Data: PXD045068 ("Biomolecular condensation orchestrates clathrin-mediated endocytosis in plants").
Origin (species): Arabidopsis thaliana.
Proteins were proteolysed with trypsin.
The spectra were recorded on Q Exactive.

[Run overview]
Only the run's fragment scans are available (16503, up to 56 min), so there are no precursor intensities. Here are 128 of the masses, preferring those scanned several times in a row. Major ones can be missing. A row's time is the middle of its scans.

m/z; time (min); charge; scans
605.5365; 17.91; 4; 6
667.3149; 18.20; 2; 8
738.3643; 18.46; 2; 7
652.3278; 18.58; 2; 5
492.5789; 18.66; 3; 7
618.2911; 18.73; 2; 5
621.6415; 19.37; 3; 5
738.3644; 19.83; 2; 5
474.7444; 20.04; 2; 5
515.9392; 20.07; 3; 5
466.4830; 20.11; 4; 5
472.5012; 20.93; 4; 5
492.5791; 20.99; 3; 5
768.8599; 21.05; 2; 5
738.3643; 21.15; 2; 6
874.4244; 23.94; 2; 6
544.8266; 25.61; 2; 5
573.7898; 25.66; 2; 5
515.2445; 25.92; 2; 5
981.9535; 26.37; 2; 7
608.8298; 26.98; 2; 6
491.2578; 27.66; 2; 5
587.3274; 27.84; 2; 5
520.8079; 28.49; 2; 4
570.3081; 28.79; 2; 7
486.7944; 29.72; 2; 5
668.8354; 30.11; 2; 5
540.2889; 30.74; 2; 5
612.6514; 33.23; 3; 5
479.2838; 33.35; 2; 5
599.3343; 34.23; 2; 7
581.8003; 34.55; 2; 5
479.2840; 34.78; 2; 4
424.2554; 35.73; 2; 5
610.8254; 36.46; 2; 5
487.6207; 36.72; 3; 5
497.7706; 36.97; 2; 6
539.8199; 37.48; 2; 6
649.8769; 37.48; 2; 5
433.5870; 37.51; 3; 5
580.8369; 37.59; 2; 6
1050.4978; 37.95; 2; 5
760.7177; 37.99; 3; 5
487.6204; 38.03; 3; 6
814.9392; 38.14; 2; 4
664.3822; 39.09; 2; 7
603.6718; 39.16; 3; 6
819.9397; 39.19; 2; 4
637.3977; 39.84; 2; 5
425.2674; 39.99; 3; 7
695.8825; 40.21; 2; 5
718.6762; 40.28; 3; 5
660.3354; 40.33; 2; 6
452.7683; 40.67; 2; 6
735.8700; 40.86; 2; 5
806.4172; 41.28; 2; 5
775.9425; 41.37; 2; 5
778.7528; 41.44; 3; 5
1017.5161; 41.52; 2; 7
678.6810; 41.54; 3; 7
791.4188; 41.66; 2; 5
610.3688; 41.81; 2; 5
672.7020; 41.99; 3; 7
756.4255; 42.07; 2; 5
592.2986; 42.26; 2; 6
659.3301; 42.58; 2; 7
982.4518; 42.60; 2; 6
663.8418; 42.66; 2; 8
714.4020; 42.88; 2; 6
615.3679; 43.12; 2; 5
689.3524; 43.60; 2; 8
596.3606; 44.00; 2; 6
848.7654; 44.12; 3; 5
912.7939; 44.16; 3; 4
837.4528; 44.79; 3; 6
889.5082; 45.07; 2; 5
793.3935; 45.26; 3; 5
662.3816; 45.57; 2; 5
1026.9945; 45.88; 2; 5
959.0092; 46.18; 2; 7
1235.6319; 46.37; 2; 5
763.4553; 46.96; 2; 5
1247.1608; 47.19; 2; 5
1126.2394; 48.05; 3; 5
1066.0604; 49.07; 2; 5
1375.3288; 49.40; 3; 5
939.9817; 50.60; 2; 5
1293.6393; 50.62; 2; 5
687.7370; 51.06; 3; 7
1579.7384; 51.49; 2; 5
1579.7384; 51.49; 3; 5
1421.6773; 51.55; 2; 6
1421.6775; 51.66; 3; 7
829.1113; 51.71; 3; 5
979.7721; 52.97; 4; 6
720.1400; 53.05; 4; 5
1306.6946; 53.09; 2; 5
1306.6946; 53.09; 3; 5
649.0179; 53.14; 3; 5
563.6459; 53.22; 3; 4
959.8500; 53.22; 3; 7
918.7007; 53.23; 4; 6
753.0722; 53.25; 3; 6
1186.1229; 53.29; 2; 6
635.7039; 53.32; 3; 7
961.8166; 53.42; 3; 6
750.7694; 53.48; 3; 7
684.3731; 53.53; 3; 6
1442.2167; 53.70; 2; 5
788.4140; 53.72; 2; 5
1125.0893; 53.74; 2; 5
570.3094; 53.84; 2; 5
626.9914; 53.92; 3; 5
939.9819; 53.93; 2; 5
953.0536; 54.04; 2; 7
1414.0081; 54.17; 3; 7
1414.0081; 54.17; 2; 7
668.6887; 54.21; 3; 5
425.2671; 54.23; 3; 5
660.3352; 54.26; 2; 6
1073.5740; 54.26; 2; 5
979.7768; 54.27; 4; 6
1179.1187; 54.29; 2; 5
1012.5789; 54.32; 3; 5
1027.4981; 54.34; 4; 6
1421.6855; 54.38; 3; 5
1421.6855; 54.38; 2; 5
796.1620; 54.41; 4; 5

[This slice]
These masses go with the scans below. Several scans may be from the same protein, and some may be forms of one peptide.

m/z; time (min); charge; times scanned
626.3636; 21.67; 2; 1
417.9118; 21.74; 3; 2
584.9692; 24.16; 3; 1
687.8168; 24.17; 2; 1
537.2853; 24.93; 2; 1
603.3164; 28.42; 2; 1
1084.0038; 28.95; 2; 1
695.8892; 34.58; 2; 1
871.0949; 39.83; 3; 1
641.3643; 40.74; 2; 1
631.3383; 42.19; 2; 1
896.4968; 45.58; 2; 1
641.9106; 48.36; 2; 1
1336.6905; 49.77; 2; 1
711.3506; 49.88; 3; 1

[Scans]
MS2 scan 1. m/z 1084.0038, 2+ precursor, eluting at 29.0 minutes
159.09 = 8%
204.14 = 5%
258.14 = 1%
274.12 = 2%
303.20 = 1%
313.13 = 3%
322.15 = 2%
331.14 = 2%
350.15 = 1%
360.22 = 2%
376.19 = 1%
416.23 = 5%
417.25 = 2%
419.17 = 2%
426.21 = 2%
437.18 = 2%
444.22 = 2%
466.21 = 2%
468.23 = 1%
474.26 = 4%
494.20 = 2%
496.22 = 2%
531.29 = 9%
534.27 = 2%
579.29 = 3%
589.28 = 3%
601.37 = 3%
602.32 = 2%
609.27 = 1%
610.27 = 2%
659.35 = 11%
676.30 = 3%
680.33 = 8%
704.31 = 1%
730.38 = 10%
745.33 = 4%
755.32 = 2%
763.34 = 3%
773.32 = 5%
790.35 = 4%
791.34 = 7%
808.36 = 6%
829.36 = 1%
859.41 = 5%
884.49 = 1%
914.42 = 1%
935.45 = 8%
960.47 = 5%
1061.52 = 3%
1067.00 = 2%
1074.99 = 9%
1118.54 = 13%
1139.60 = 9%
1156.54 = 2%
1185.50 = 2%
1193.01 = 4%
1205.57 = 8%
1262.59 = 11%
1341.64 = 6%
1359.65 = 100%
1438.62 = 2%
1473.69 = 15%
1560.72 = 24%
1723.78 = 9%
Match: IGSWYSNPGSGTTEAGAGGGGVGK, 99%
Peak annotations:
mz,ion
204.14,y2
303.20,y3
360.22,y4
417.25,y5
474.26,y6
531.29,y7
602.32,y8
659.35,y9
730.38,y10
859.41,y11
960.47,y12
1061.52,y13
1118.54,y14
1205.57,y15
1262.59,y16
1359.65,y17
680.33,y17^2
1473.69,y18
1560.72,y19
1723.78,y20
258.14,b3
444.22,b4
808.36,b7
1341.64,y17-H2O
426.21,b4-H2O
589.28,b5-H2O
676.30,b6-H2O
790.35,b7-H2O
791.34,b7-NH3
416.23,a4
1074.99,prec-H2O^2
274.12,internal SW
313.13,internal GSW-H2O
322.15,internal WY-CO
331.14,internal GSW
350.15,internal WY
419.17,internal SWY-H2O
437.18,internal SWY
494.20,internal GSWY
159.09,imm. W

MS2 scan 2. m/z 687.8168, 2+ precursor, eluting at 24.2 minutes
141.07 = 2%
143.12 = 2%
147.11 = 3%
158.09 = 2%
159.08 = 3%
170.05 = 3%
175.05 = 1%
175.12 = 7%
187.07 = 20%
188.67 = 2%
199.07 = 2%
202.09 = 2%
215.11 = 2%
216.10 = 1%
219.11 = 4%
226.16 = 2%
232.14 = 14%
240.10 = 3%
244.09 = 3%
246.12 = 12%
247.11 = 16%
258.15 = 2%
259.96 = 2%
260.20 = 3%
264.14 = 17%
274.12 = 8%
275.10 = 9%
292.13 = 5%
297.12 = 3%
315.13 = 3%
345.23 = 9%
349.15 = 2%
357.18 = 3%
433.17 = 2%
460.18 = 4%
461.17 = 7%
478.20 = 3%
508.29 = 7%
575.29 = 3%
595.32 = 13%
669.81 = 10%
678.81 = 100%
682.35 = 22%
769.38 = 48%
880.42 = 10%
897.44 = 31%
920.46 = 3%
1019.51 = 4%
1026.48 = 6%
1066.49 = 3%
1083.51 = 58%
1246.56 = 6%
Match: QYGEQSSSYLGR, 99%
Peak annotations:
mz,ion
175.12,y1
232.14,y2
345.23,y3
508.29,y4
595.32,y5
682.35,y6
769.38,y7
897.44,y8
1026.48,y9
1083.51,y10
1246.56,y11
292.13,b2
349.15,b3
478.20,b4
158.09,y1-NH3
215.11,y2-NH3
880.42,y8-NH3
1066.49,y10-NH3
274.12,b2-H2O
275.10,b2-NH3
460.18,b4-H2O
461.17,b4-NH3
264.14,a2
678.81,prec-H2O^2
159.08,internal GE-CO
187.07,internal GE
216.10,internal QS
297.12,internal GEQ-H2O
315.13,internal GEQ

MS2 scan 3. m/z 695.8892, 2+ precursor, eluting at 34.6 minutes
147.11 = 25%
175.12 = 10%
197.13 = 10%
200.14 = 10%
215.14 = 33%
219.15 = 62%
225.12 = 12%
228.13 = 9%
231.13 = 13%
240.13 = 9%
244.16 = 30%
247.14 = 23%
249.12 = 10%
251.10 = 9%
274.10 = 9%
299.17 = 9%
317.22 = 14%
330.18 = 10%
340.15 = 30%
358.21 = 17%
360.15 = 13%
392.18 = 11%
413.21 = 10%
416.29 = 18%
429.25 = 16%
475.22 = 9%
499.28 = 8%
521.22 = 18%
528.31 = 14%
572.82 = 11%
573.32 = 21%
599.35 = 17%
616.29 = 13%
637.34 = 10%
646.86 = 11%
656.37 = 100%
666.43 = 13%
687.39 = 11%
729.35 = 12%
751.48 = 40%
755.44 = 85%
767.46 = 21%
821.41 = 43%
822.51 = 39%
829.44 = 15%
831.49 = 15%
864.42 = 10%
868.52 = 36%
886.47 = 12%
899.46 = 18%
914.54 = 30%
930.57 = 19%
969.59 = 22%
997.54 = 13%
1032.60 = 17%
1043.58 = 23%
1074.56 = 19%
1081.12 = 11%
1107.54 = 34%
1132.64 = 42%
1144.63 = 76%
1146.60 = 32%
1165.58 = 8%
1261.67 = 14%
Match: VFTEFTHIVAVK, 99%
Peak annotations:
mz,ion
147.11,y1
317.22,y3
416.29,y4
666.43,y6
767.46,y7
914.54,y8
1043.58,y9
1144.63,y10
572.82,y10^2
247.14,b2
1074.56,b9
637.34,y11-H2O^2
330.18,b3-H2O
219.15,a2
687.39,prec-NH3^2

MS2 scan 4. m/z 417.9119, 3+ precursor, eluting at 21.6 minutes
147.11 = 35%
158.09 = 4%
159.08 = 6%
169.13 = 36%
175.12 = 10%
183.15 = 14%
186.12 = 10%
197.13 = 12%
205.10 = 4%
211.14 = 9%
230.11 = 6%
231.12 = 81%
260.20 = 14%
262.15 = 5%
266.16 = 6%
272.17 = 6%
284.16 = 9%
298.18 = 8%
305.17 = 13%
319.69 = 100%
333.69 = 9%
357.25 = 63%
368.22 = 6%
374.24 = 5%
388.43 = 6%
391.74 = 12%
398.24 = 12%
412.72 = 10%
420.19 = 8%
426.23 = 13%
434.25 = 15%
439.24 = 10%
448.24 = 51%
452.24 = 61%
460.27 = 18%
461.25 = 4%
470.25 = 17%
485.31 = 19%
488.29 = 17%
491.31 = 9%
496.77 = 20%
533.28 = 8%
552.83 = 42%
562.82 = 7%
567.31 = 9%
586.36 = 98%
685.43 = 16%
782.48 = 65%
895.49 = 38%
Match: FGKHPVTGAPLK, 99%
Peak annotations:
mz,ion
147.11,y1
260.20,y2
357.25,y3
485.31,y5
586.36,y6
685.43,y7
782.48,y8
391.74,y8^2
460.27,y9^2
552.83,y11^2
205.10,b2
470.25,b4
567.31,b5
284.16,b5^2
333.69,b6^2
412.72,b8^2
895.49,b9
448.24,b9^2
496.77,b10^2
158.09,b3-H2O^2
452.24,b4-H2O
439.24,b9-H2O^2
159.08,internal TG
169.13,internal PV-CO
183.15,internal PL-CO
186.12,internal GK
197.13,internal PV
211.14,internal PL
230.11,internal TGA
266.16,internal KH
298.18,internal PVT

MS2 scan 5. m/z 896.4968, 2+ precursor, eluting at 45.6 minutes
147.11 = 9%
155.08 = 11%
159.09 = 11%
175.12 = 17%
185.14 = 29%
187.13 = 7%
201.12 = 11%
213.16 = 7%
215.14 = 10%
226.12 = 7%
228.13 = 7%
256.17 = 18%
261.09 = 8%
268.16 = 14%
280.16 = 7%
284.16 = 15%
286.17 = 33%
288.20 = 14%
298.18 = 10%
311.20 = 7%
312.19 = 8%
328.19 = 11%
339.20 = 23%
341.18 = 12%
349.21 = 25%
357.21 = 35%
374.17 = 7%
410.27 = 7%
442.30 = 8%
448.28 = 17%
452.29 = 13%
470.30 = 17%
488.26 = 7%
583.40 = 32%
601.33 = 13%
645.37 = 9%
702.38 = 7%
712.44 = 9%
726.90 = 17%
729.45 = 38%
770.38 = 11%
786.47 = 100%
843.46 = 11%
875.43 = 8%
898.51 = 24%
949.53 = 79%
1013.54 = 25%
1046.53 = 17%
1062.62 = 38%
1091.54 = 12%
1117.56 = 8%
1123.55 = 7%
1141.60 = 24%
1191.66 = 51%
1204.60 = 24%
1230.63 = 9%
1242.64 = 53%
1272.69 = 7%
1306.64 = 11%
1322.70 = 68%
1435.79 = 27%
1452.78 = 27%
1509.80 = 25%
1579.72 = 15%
Match: TALALMELYGPALVTTK, 99%
Peak annotations:
mz,ion
147.11,y1
349.21,y3
448.28,y4
729.45,y7
786.47,y8
949.53,y9
1062.62,y10
1191.66,y11
1322.70,y12
1435.79,y13
286.17,b3
357.21,b4
470.30,b5
601.33,b6
843.46,b8
155.08,b2-H2O
268.16,b3-H2O
339.20,b4-H2O
452.29,b5-H2O
442.30,a5
201.12,internal VT
226.12,internal GPA
256.17,internal ALA
261.09,internal ME
374.17,internal LME
Likely interfering peptide: LVDMESAYLTAEFFR/2 at m/z 896.43, with y1 175.12, b2 213.16, b3 328.19, y6 770.38, y8 1046.53, y9 1117.56, y10 1204.60, y13 1579.72

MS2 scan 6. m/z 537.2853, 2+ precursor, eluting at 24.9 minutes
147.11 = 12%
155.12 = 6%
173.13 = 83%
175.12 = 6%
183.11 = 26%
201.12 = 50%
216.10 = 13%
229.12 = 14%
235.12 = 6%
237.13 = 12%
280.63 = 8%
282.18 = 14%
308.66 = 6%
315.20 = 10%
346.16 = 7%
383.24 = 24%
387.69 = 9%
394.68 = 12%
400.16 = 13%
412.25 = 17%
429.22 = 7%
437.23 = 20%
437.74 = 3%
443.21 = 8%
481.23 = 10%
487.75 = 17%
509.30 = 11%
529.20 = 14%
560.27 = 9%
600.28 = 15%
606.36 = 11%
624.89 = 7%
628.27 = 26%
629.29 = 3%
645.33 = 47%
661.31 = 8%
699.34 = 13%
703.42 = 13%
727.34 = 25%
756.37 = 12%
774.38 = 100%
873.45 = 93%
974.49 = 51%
Match: VTVEFDHVK, 99%
Peak annotations:
mz,ion
147.11,y1
383.24,y3
645.33,y5
774.38,y6
387.69,y6^2
873.45,y7
437.23,y7^2
974.49,y8
487.75,y8^2
201.12,b2
481.23,y4-NH3
756.37,y6-H2O
183.11,b2-H2O
282.18,b3-H2O
173.13,a2
229.12,internal VE
237.13,internal HV
400.16,internal FDH
529.20,internal EFDH
Likely interfering peptide: TNPPPHMMPPPPPAK/3 at m/z 536.94, with b2 216.10, y3 315.20, y4 412.25, y5 509.30, y6 606.36

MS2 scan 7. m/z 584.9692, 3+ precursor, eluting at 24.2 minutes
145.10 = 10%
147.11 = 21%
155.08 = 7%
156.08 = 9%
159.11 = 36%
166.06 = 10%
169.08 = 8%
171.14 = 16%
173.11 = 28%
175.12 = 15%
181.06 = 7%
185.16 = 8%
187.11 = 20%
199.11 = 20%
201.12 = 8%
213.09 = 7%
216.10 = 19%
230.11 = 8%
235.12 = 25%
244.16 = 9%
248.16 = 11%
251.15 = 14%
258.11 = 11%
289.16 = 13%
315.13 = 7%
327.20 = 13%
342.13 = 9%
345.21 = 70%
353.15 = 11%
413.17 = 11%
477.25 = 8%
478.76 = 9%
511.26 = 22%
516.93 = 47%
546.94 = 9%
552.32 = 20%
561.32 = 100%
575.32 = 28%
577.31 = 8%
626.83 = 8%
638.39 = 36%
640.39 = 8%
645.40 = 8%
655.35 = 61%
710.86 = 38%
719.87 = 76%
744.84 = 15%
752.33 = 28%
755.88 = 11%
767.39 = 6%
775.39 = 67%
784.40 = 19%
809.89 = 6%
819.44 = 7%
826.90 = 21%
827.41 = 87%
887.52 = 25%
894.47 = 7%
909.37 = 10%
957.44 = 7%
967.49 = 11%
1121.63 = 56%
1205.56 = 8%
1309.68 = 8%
Match: VSQEGMPHLETAKPTK, 99%
Peak annotations:
mz,ion
147.11,y1
248.16,y2
345.21,y3
173.11,y3^2
645.40,y6
887.52,y8
1121.63,y10
561.32,y10^2
626.83,y11^2
1309.68,y12
655.35,y12^2
719.87,y13^2
827.41,y15^2
187.11,b2
327.20,y3-H2O
552.32,y10-H2O^2
710.86,y13-H2O^2
775.39,y14-NH3^2
159.11,a2
199.11,internal PT
216.10,internal SQ
230.11,internal QE-CO
235.12,internal PH
251.15,internal HL
258.11,internal QE
315.13,internal QEG
477.25,internal PHLE

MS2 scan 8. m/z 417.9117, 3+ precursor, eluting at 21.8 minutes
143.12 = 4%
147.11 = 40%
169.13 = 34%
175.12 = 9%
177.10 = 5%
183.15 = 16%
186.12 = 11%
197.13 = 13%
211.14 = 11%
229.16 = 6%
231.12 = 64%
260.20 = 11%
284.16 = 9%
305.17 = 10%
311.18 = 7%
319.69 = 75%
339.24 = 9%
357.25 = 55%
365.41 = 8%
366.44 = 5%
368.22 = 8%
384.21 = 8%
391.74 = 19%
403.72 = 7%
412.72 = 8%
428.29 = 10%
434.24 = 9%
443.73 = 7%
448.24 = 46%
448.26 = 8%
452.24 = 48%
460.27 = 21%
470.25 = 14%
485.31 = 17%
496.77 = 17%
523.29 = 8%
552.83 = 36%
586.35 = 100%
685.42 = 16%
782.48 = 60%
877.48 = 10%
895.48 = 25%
Same precursor as scan 4 and at about the same time. Shared peaks include that scan's y3, y5, y6, y7, y8, y8^2, y9^2 and y11^2.
Match: FGKHPVTGAPLK, 99%
Peak annotations:
mz,ion
147.11,y1
260.20,y2
357.25,y3
428.29,y4
485.31,y5
586.35,y6
685.42,y7
782.48,y8
391.74,y8^2
460.27,y9^2
552.83,y11^2
470.25,b4
284.16,b5^2
384.21,b7^2
412.72,b8^2
895.48,b9
448.24,b9^2
496.77,b10^2
452.24,b4-H2O
403.72,b8-H2O^2
877.48,b9-H2O
177.10,a2
169.13,internal PV-CO
183.15,internal PL-CO
186.12,internal GK
197.13,internal PV
211.14,internal PL
523.29,internal PVTGAP

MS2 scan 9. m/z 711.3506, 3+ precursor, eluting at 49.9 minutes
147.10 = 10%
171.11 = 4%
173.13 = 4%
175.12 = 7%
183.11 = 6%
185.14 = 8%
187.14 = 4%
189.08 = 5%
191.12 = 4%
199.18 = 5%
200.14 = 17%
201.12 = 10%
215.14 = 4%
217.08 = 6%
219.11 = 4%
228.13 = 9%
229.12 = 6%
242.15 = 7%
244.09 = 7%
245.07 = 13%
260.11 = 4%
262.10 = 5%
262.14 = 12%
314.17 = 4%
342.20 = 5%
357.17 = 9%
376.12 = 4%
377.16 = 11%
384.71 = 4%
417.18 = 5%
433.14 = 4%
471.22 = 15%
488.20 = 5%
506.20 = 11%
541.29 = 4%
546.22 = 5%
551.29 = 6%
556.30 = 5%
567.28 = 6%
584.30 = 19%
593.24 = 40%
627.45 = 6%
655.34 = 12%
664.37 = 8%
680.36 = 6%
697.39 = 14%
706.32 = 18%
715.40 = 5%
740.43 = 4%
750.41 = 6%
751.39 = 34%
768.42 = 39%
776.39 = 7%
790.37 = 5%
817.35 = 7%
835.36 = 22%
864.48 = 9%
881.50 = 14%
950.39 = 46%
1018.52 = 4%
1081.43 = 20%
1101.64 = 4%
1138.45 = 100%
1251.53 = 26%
Match: NLQDIIAILGMDELSEDDK, 99%
Peak annotations:
mz,ion
262.14,y2
377.16,y3
506.20,y4
593.24,y5
706.32,y6
835.36,y7
950.39,y8
1081.43,y9
1138.45,y10
1251.53,y11
228.13,b2
471.22,b4
584.30,b5
697.39,b6
768.42,b7
881.50,b8
488.20,y4-H2O
817.35,y7-H2O
567.28,b5-NH3
680.36,b6-NH3
750.41,b7-H2O
751.39,b7-NH3
864.48,b8-NH3
200.14,a2
556.30,a5
740.43,a7
171.11,internal LG
173.13,internal LS-CO
183.11,internal LS-H2O
201.12,internal LS
217.08,internal SE
229.12,internal DI
242.15,internal LQ
244.09,internal QD
245.07,internal DE
342.20,internal DII
357.17,internal LQD
376.12,internal MDE
417.18,internal LGMD
433.14,internal GMDE

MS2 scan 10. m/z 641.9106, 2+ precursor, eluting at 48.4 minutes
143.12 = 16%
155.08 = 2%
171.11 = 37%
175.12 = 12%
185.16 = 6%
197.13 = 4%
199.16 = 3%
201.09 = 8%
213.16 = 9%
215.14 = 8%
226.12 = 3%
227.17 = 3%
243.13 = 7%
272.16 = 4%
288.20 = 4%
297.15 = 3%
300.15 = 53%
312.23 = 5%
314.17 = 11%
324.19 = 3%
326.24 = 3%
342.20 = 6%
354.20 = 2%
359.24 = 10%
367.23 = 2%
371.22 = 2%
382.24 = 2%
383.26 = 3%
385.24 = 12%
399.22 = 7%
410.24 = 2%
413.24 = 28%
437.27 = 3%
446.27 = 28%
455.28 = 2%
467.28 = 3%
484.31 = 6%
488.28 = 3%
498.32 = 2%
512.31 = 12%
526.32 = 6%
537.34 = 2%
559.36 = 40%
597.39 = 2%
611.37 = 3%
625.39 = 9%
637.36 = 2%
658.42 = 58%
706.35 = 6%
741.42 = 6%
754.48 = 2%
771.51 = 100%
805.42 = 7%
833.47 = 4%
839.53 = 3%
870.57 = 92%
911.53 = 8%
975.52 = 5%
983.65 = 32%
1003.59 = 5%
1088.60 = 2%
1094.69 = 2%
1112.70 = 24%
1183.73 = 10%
Match: VAEIVLVLSALR, 99%
Peak annotations:
mz,ion
175.12,y1
288.20,y2
359.24,y3
446.27,y4
559.36,y5
658.42,y6
771.51,y7
870.57,y8
983.65,y9
1112.70,y10
1183.73,y11
171.11,b2
300.15,b3
413.24,b4
512.31,b5
625.39,b6
754.48,y7-NH3
1094.69,y10-H2O
143.12,a2
272.16,a3
385.24,a4
484.31,a5
597.39,a6
185.16,internal IV-CO
201.09,internal AE
213.16,internal IV
215.14,internal EI-CO
243.13,internal EI
312.23,internal VLV
314.17,internal AEI
324.19,internal EIV-H2O
326.24,internal IVL
342.20,internal EIV
371.22,internal VLSA
455.28,internal EIVL

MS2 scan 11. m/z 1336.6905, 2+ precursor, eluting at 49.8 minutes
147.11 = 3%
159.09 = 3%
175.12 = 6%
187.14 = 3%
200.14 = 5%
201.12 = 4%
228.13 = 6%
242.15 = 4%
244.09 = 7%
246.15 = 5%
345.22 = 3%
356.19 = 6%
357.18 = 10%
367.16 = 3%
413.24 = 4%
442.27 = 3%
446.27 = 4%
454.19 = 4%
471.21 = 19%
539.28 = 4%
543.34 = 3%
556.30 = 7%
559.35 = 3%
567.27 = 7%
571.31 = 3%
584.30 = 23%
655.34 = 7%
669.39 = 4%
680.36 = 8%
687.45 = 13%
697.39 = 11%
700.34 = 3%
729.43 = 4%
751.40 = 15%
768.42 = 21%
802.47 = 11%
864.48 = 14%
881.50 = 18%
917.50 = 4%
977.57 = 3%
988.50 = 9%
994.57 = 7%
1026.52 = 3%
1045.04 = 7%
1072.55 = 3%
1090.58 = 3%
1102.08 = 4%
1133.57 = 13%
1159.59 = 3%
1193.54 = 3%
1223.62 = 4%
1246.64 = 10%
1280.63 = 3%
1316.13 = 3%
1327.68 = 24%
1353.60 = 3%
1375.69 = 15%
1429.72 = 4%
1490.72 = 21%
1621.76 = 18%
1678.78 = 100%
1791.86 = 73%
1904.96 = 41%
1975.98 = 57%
Against scan 9, this peptide measures about 540.34 Da heavier. Recurring here: scan 9's b2, b4, b5, b6, b7 and b8. Shifted by that mass: that scan's y2 to 802.47 (y7 here), y3 to 917.50 (y8 here), y5 to 1133.57 (y10 here), y7 to 1375.69 (y12 here), y8 to 1490.72 (y13 here).
Match: NLQDIIAILGMDELSEDDKLTVAR, 99%
Peak annotations:
mz,ion
175.12,y1
246.15,y2
345.22,y3
446.27,y4
559.35,y5
687.45,y6
802.47,y7
917.50,y8
1133.57,y10
1375.69,y12
1490.72,y13
1621.76,y14
1678.78,y15
1791.86,y16
1904.96,y17
1975.98,y18
988.50,y18^2
1045.04,y19^2
228.13,b2
356.19,b3
471.21,b4
584.30,b5
697.39,b6
768.42,b7
881.50,b8
454.19,b4-NH3
567.27,b5-NH3
680.36,b6-NH3
864.48,b8-NH3
977.57,b9-NH3
200.14,a2
556.30,a5
669.39,a6
1327.68,prec-H2O^2
201.12,internal LS
242.15,internal LQ
244.09,internal QD
357.18,internal LQD
413.24,internal DIIA

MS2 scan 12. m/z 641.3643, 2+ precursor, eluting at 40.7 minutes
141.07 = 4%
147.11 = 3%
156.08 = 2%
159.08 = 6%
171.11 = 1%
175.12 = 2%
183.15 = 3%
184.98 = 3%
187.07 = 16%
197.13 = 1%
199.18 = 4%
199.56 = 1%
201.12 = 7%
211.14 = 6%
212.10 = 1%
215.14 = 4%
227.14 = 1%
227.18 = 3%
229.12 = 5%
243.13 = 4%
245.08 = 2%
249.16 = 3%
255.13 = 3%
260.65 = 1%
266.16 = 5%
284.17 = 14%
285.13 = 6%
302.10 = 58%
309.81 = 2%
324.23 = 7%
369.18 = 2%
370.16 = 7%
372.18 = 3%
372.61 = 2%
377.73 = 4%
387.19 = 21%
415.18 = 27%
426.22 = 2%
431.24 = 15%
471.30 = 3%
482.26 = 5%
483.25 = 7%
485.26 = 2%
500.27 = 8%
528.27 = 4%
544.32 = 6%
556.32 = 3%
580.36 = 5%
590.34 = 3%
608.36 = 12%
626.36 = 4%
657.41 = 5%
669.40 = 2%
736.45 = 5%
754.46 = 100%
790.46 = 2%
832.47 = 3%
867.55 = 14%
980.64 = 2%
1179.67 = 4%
Match: GEDLIPLIFHK, 99%
Peak annotations:
mz,ion
147.11,y1
284.17,y2
431.24,y3
544.32,y4
657.41,y5
754.46,y6
377.73,y6^2
867.55,y7
980.64,y8
187.07,b2
302.10,b3
415.18,b4
528.27,b5
266.16,y2-H2O
159.08,a2
387.19,a4
500.27,a5
183.15,internal IP-CO
199.18,internal LI-CO
201.12,internal DL-CO
211.14,internal IP
227.18,internal LI
229.12,internal DL
245.08,internal ED
285.13,internal FH
324.23,internal LIP
471.30,internal PLIF
608.36,internal PLIFH

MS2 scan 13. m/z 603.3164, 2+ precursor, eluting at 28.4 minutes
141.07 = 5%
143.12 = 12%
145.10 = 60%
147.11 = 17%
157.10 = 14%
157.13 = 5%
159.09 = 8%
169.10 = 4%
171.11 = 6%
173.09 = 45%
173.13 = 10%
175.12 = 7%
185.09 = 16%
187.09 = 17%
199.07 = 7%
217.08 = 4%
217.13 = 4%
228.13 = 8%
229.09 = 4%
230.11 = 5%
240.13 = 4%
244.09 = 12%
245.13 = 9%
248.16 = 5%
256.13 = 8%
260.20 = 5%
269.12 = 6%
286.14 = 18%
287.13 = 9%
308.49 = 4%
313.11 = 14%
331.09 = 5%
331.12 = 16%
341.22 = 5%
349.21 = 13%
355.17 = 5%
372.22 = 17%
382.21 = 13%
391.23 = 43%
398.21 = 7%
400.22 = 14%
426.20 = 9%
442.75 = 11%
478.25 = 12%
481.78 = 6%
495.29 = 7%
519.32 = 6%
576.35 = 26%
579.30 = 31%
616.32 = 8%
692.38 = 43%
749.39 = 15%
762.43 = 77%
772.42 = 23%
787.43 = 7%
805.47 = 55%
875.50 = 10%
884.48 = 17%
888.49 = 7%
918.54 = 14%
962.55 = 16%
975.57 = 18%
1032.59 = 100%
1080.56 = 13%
Match: GGESIWGKPFK, 99%
Peak annotations:
mz,ion
147.11,y1
391.23,y3
519.32,y4
576.35,y5
762.43,y6
875.50,y7
962.55,y8
481.78,y8^2
244.09,b3
331.12,b4
313.11,b4-H2O
426.20,b5-H2O
159.09,imm. W
Likely interfering peptide: TAGGLLLTETTK/2 at m/z 602.84, with b2 173.09, b3 230.11, y2 248.16, b4 287.13, y3 349.21, b5 400.22, y4 478.25, y5 579.30, y6 692.38, y7 805.47, y9 975.57, y10 1032.59

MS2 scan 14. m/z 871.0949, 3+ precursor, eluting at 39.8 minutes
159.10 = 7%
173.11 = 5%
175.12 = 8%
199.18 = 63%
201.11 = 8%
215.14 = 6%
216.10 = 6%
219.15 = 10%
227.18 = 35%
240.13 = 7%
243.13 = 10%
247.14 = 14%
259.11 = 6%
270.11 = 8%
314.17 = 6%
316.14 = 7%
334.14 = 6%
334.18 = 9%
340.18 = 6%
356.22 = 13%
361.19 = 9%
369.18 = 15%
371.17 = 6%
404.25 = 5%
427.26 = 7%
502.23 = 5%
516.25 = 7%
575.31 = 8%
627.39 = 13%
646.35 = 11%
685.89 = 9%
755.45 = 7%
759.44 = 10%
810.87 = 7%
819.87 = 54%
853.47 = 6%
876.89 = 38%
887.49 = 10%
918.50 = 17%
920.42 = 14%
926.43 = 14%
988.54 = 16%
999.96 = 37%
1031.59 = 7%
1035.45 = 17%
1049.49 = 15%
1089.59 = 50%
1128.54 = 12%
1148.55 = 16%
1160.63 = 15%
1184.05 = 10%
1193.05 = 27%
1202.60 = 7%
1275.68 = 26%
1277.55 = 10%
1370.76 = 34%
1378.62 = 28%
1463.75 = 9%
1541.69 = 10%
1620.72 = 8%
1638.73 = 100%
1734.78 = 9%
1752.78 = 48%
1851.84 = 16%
Match: IIEASVFVNPYTELDEEEEKEK, 99%
Peak annotations:
mz,ion
404.25,y3
920.42,y7
1035.45,y8
1378.62,y11
1541.69,y12
1638.73,y13
819.87,y13^2
1752.78,y14
876.89,y14^2
1851.84,y15
926.43,y15^2
999.96,y16^2
1049.49,y17^2
1128.54,y19^2
1193.05,y20^2
227.18,b2
356.22,b3
427.26,b4
1463.75,b13
1620.72,y13-H2O
810.87,y13-H2O^2
1734.78,y14-H2O
1184.05,y20-H2O^2
199.18,a2
215.14,internal IE-CO
219.15,internal VF-CO
243.13,internal IE
247.14,internal VF
314.17,internal IEA
334.18,internal SVF
361.19,internal FVN

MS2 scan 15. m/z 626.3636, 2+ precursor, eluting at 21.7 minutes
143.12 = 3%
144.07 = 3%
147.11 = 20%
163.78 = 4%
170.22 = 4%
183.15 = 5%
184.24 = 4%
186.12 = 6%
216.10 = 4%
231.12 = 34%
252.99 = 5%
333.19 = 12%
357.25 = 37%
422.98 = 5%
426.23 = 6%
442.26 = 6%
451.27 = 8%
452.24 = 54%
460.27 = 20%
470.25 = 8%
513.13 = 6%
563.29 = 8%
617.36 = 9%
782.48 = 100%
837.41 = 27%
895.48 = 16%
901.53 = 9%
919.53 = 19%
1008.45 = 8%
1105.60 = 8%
The same neutral mass as scan 8, at another charge and at about the same time. Recurring here: that scan's b4, b9, y1, y3, y8 and y9^2.
Match: FGKHPVTGAPLK, 90%
Peak annotations:
mz,ion
147.11,y1
357.25,y3
782.48,y8
919.53,y9
460.27,y9^2
333.19,b3
470.25,b4
895.48,b9
1105.60,b11
901.53,y9-H2O
451.27,y9-H2O^2
452.24,b4-H2O
617.36,prec-H2O^2
186.12,internal GK
426.23,internal PVTGA

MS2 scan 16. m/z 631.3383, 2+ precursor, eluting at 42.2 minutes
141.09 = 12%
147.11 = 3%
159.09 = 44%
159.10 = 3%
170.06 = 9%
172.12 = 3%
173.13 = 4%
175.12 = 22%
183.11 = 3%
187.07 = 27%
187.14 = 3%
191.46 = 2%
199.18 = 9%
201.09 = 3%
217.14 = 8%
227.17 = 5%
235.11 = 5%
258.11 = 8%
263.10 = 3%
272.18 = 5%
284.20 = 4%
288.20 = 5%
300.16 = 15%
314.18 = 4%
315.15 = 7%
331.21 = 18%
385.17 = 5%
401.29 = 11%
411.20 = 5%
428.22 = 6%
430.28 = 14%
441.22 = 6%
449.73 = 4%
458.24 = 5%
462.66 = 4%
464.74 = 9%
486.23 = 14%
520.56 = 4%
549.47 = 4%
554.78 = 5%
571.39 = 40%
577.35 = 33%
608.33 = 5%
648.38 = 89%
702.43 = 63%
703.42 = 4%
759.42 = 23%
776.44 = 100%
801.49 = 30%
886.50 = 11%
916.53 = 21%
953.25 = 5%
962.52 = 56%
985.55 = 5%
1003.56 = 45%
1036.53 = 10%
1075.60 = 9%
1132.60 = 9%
Match: GELWQAFVGVR, 99%
Peak annotations:
mz,ion
175.12,y1
331.21,y3
430.28,y4
577.35,y5
648.38,y6
776.44,y7
962.52,y8
1075.60,y9
187.07,b2
300.16,b3
486.23,b4
314.18,y3-NH3
759.42,y7-NH3
458.24,a4
315.15,internal WQ

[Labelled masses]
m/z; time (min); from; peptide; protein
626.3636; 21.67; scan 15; FGKHPVTGAPLK; CYP65
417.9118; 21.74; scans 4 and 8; FGKHPVTGAPLK; CYP65
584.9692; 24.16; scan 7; VSQEGMPHLETAKPTK; RING/FYVE/PHD zinc finger superfamily protein (Q9C6P8)
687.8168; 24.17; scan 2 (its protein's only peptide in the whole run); QYGEQSSSYLGR; RSA1 (rests on one peptide)
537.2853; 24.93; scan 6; VTVEFDHVK; CYP65
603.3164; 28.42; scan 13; GGESIWGKPFK; CYP65
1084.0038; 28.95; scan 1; IGSWYSNPGSGTTEAGAGGGGVGK; CYP65
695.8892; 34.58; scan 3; VFTEFTHIVAVK; CYP65
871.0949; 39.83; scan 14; IIEASVFVNPYTELDEEEEKEK; CYP65
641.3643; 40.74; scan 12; GEDLIPLIFHK; CYP65
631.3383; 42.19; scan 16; GELWQAFVGVR; Rab-GAP TBC domain-containing protein (A0A178V6P5)
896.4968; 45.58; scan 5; TALALMELYGPALVTTK; Rab-GAP TBC domain-containing protein (A0A178V6P5)
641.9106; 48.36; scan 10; VAEIVLVLSALR; RING/FYVE/PHD zinc finger superfamily protein (Q9C6P8)
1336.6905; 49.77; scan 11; NLQDIIAILGMDELSEDDKLTVAR; At5g08670 (or a close relative)
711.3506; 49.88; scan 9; NLQDIIAILGMDELSEDDK; At5g08670 (or a close relative)

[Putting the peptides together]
- Scans 1, 3, 4, 6, 8, 12, 13, 14 and 15: 7 peptides of Peptidyl-prolyl cis-trans isomerase CYP65 (CYP65, Q9FJX0). These scans cover residues 73-95, 109-120, 168-176, 405-415, 491-512 and 526-549 of its 595 residues.
- Scans 5 and 16: 2 peptides of Rab-GAP TBC domain-containing protein (AXX17_At3g49570, A0A178V6P5). These scans cover residues 251-261 and 460-476 of its 827 residues.
- Scans 7 and 10: 2 peptides of RING/FYVE/PHD zinc finger superfamily protein (At1g50620, Q9C6P8). These scans cover residues 44-55 and 417-432 of its 629 residues.
- Scans 9 and 11: 2 peptides of ATP synthase subunit beta-1, mitochondrial (At5g08670, P83483). These scans cover residues 460-483 of its 556 residues. Each could also come from a close relative.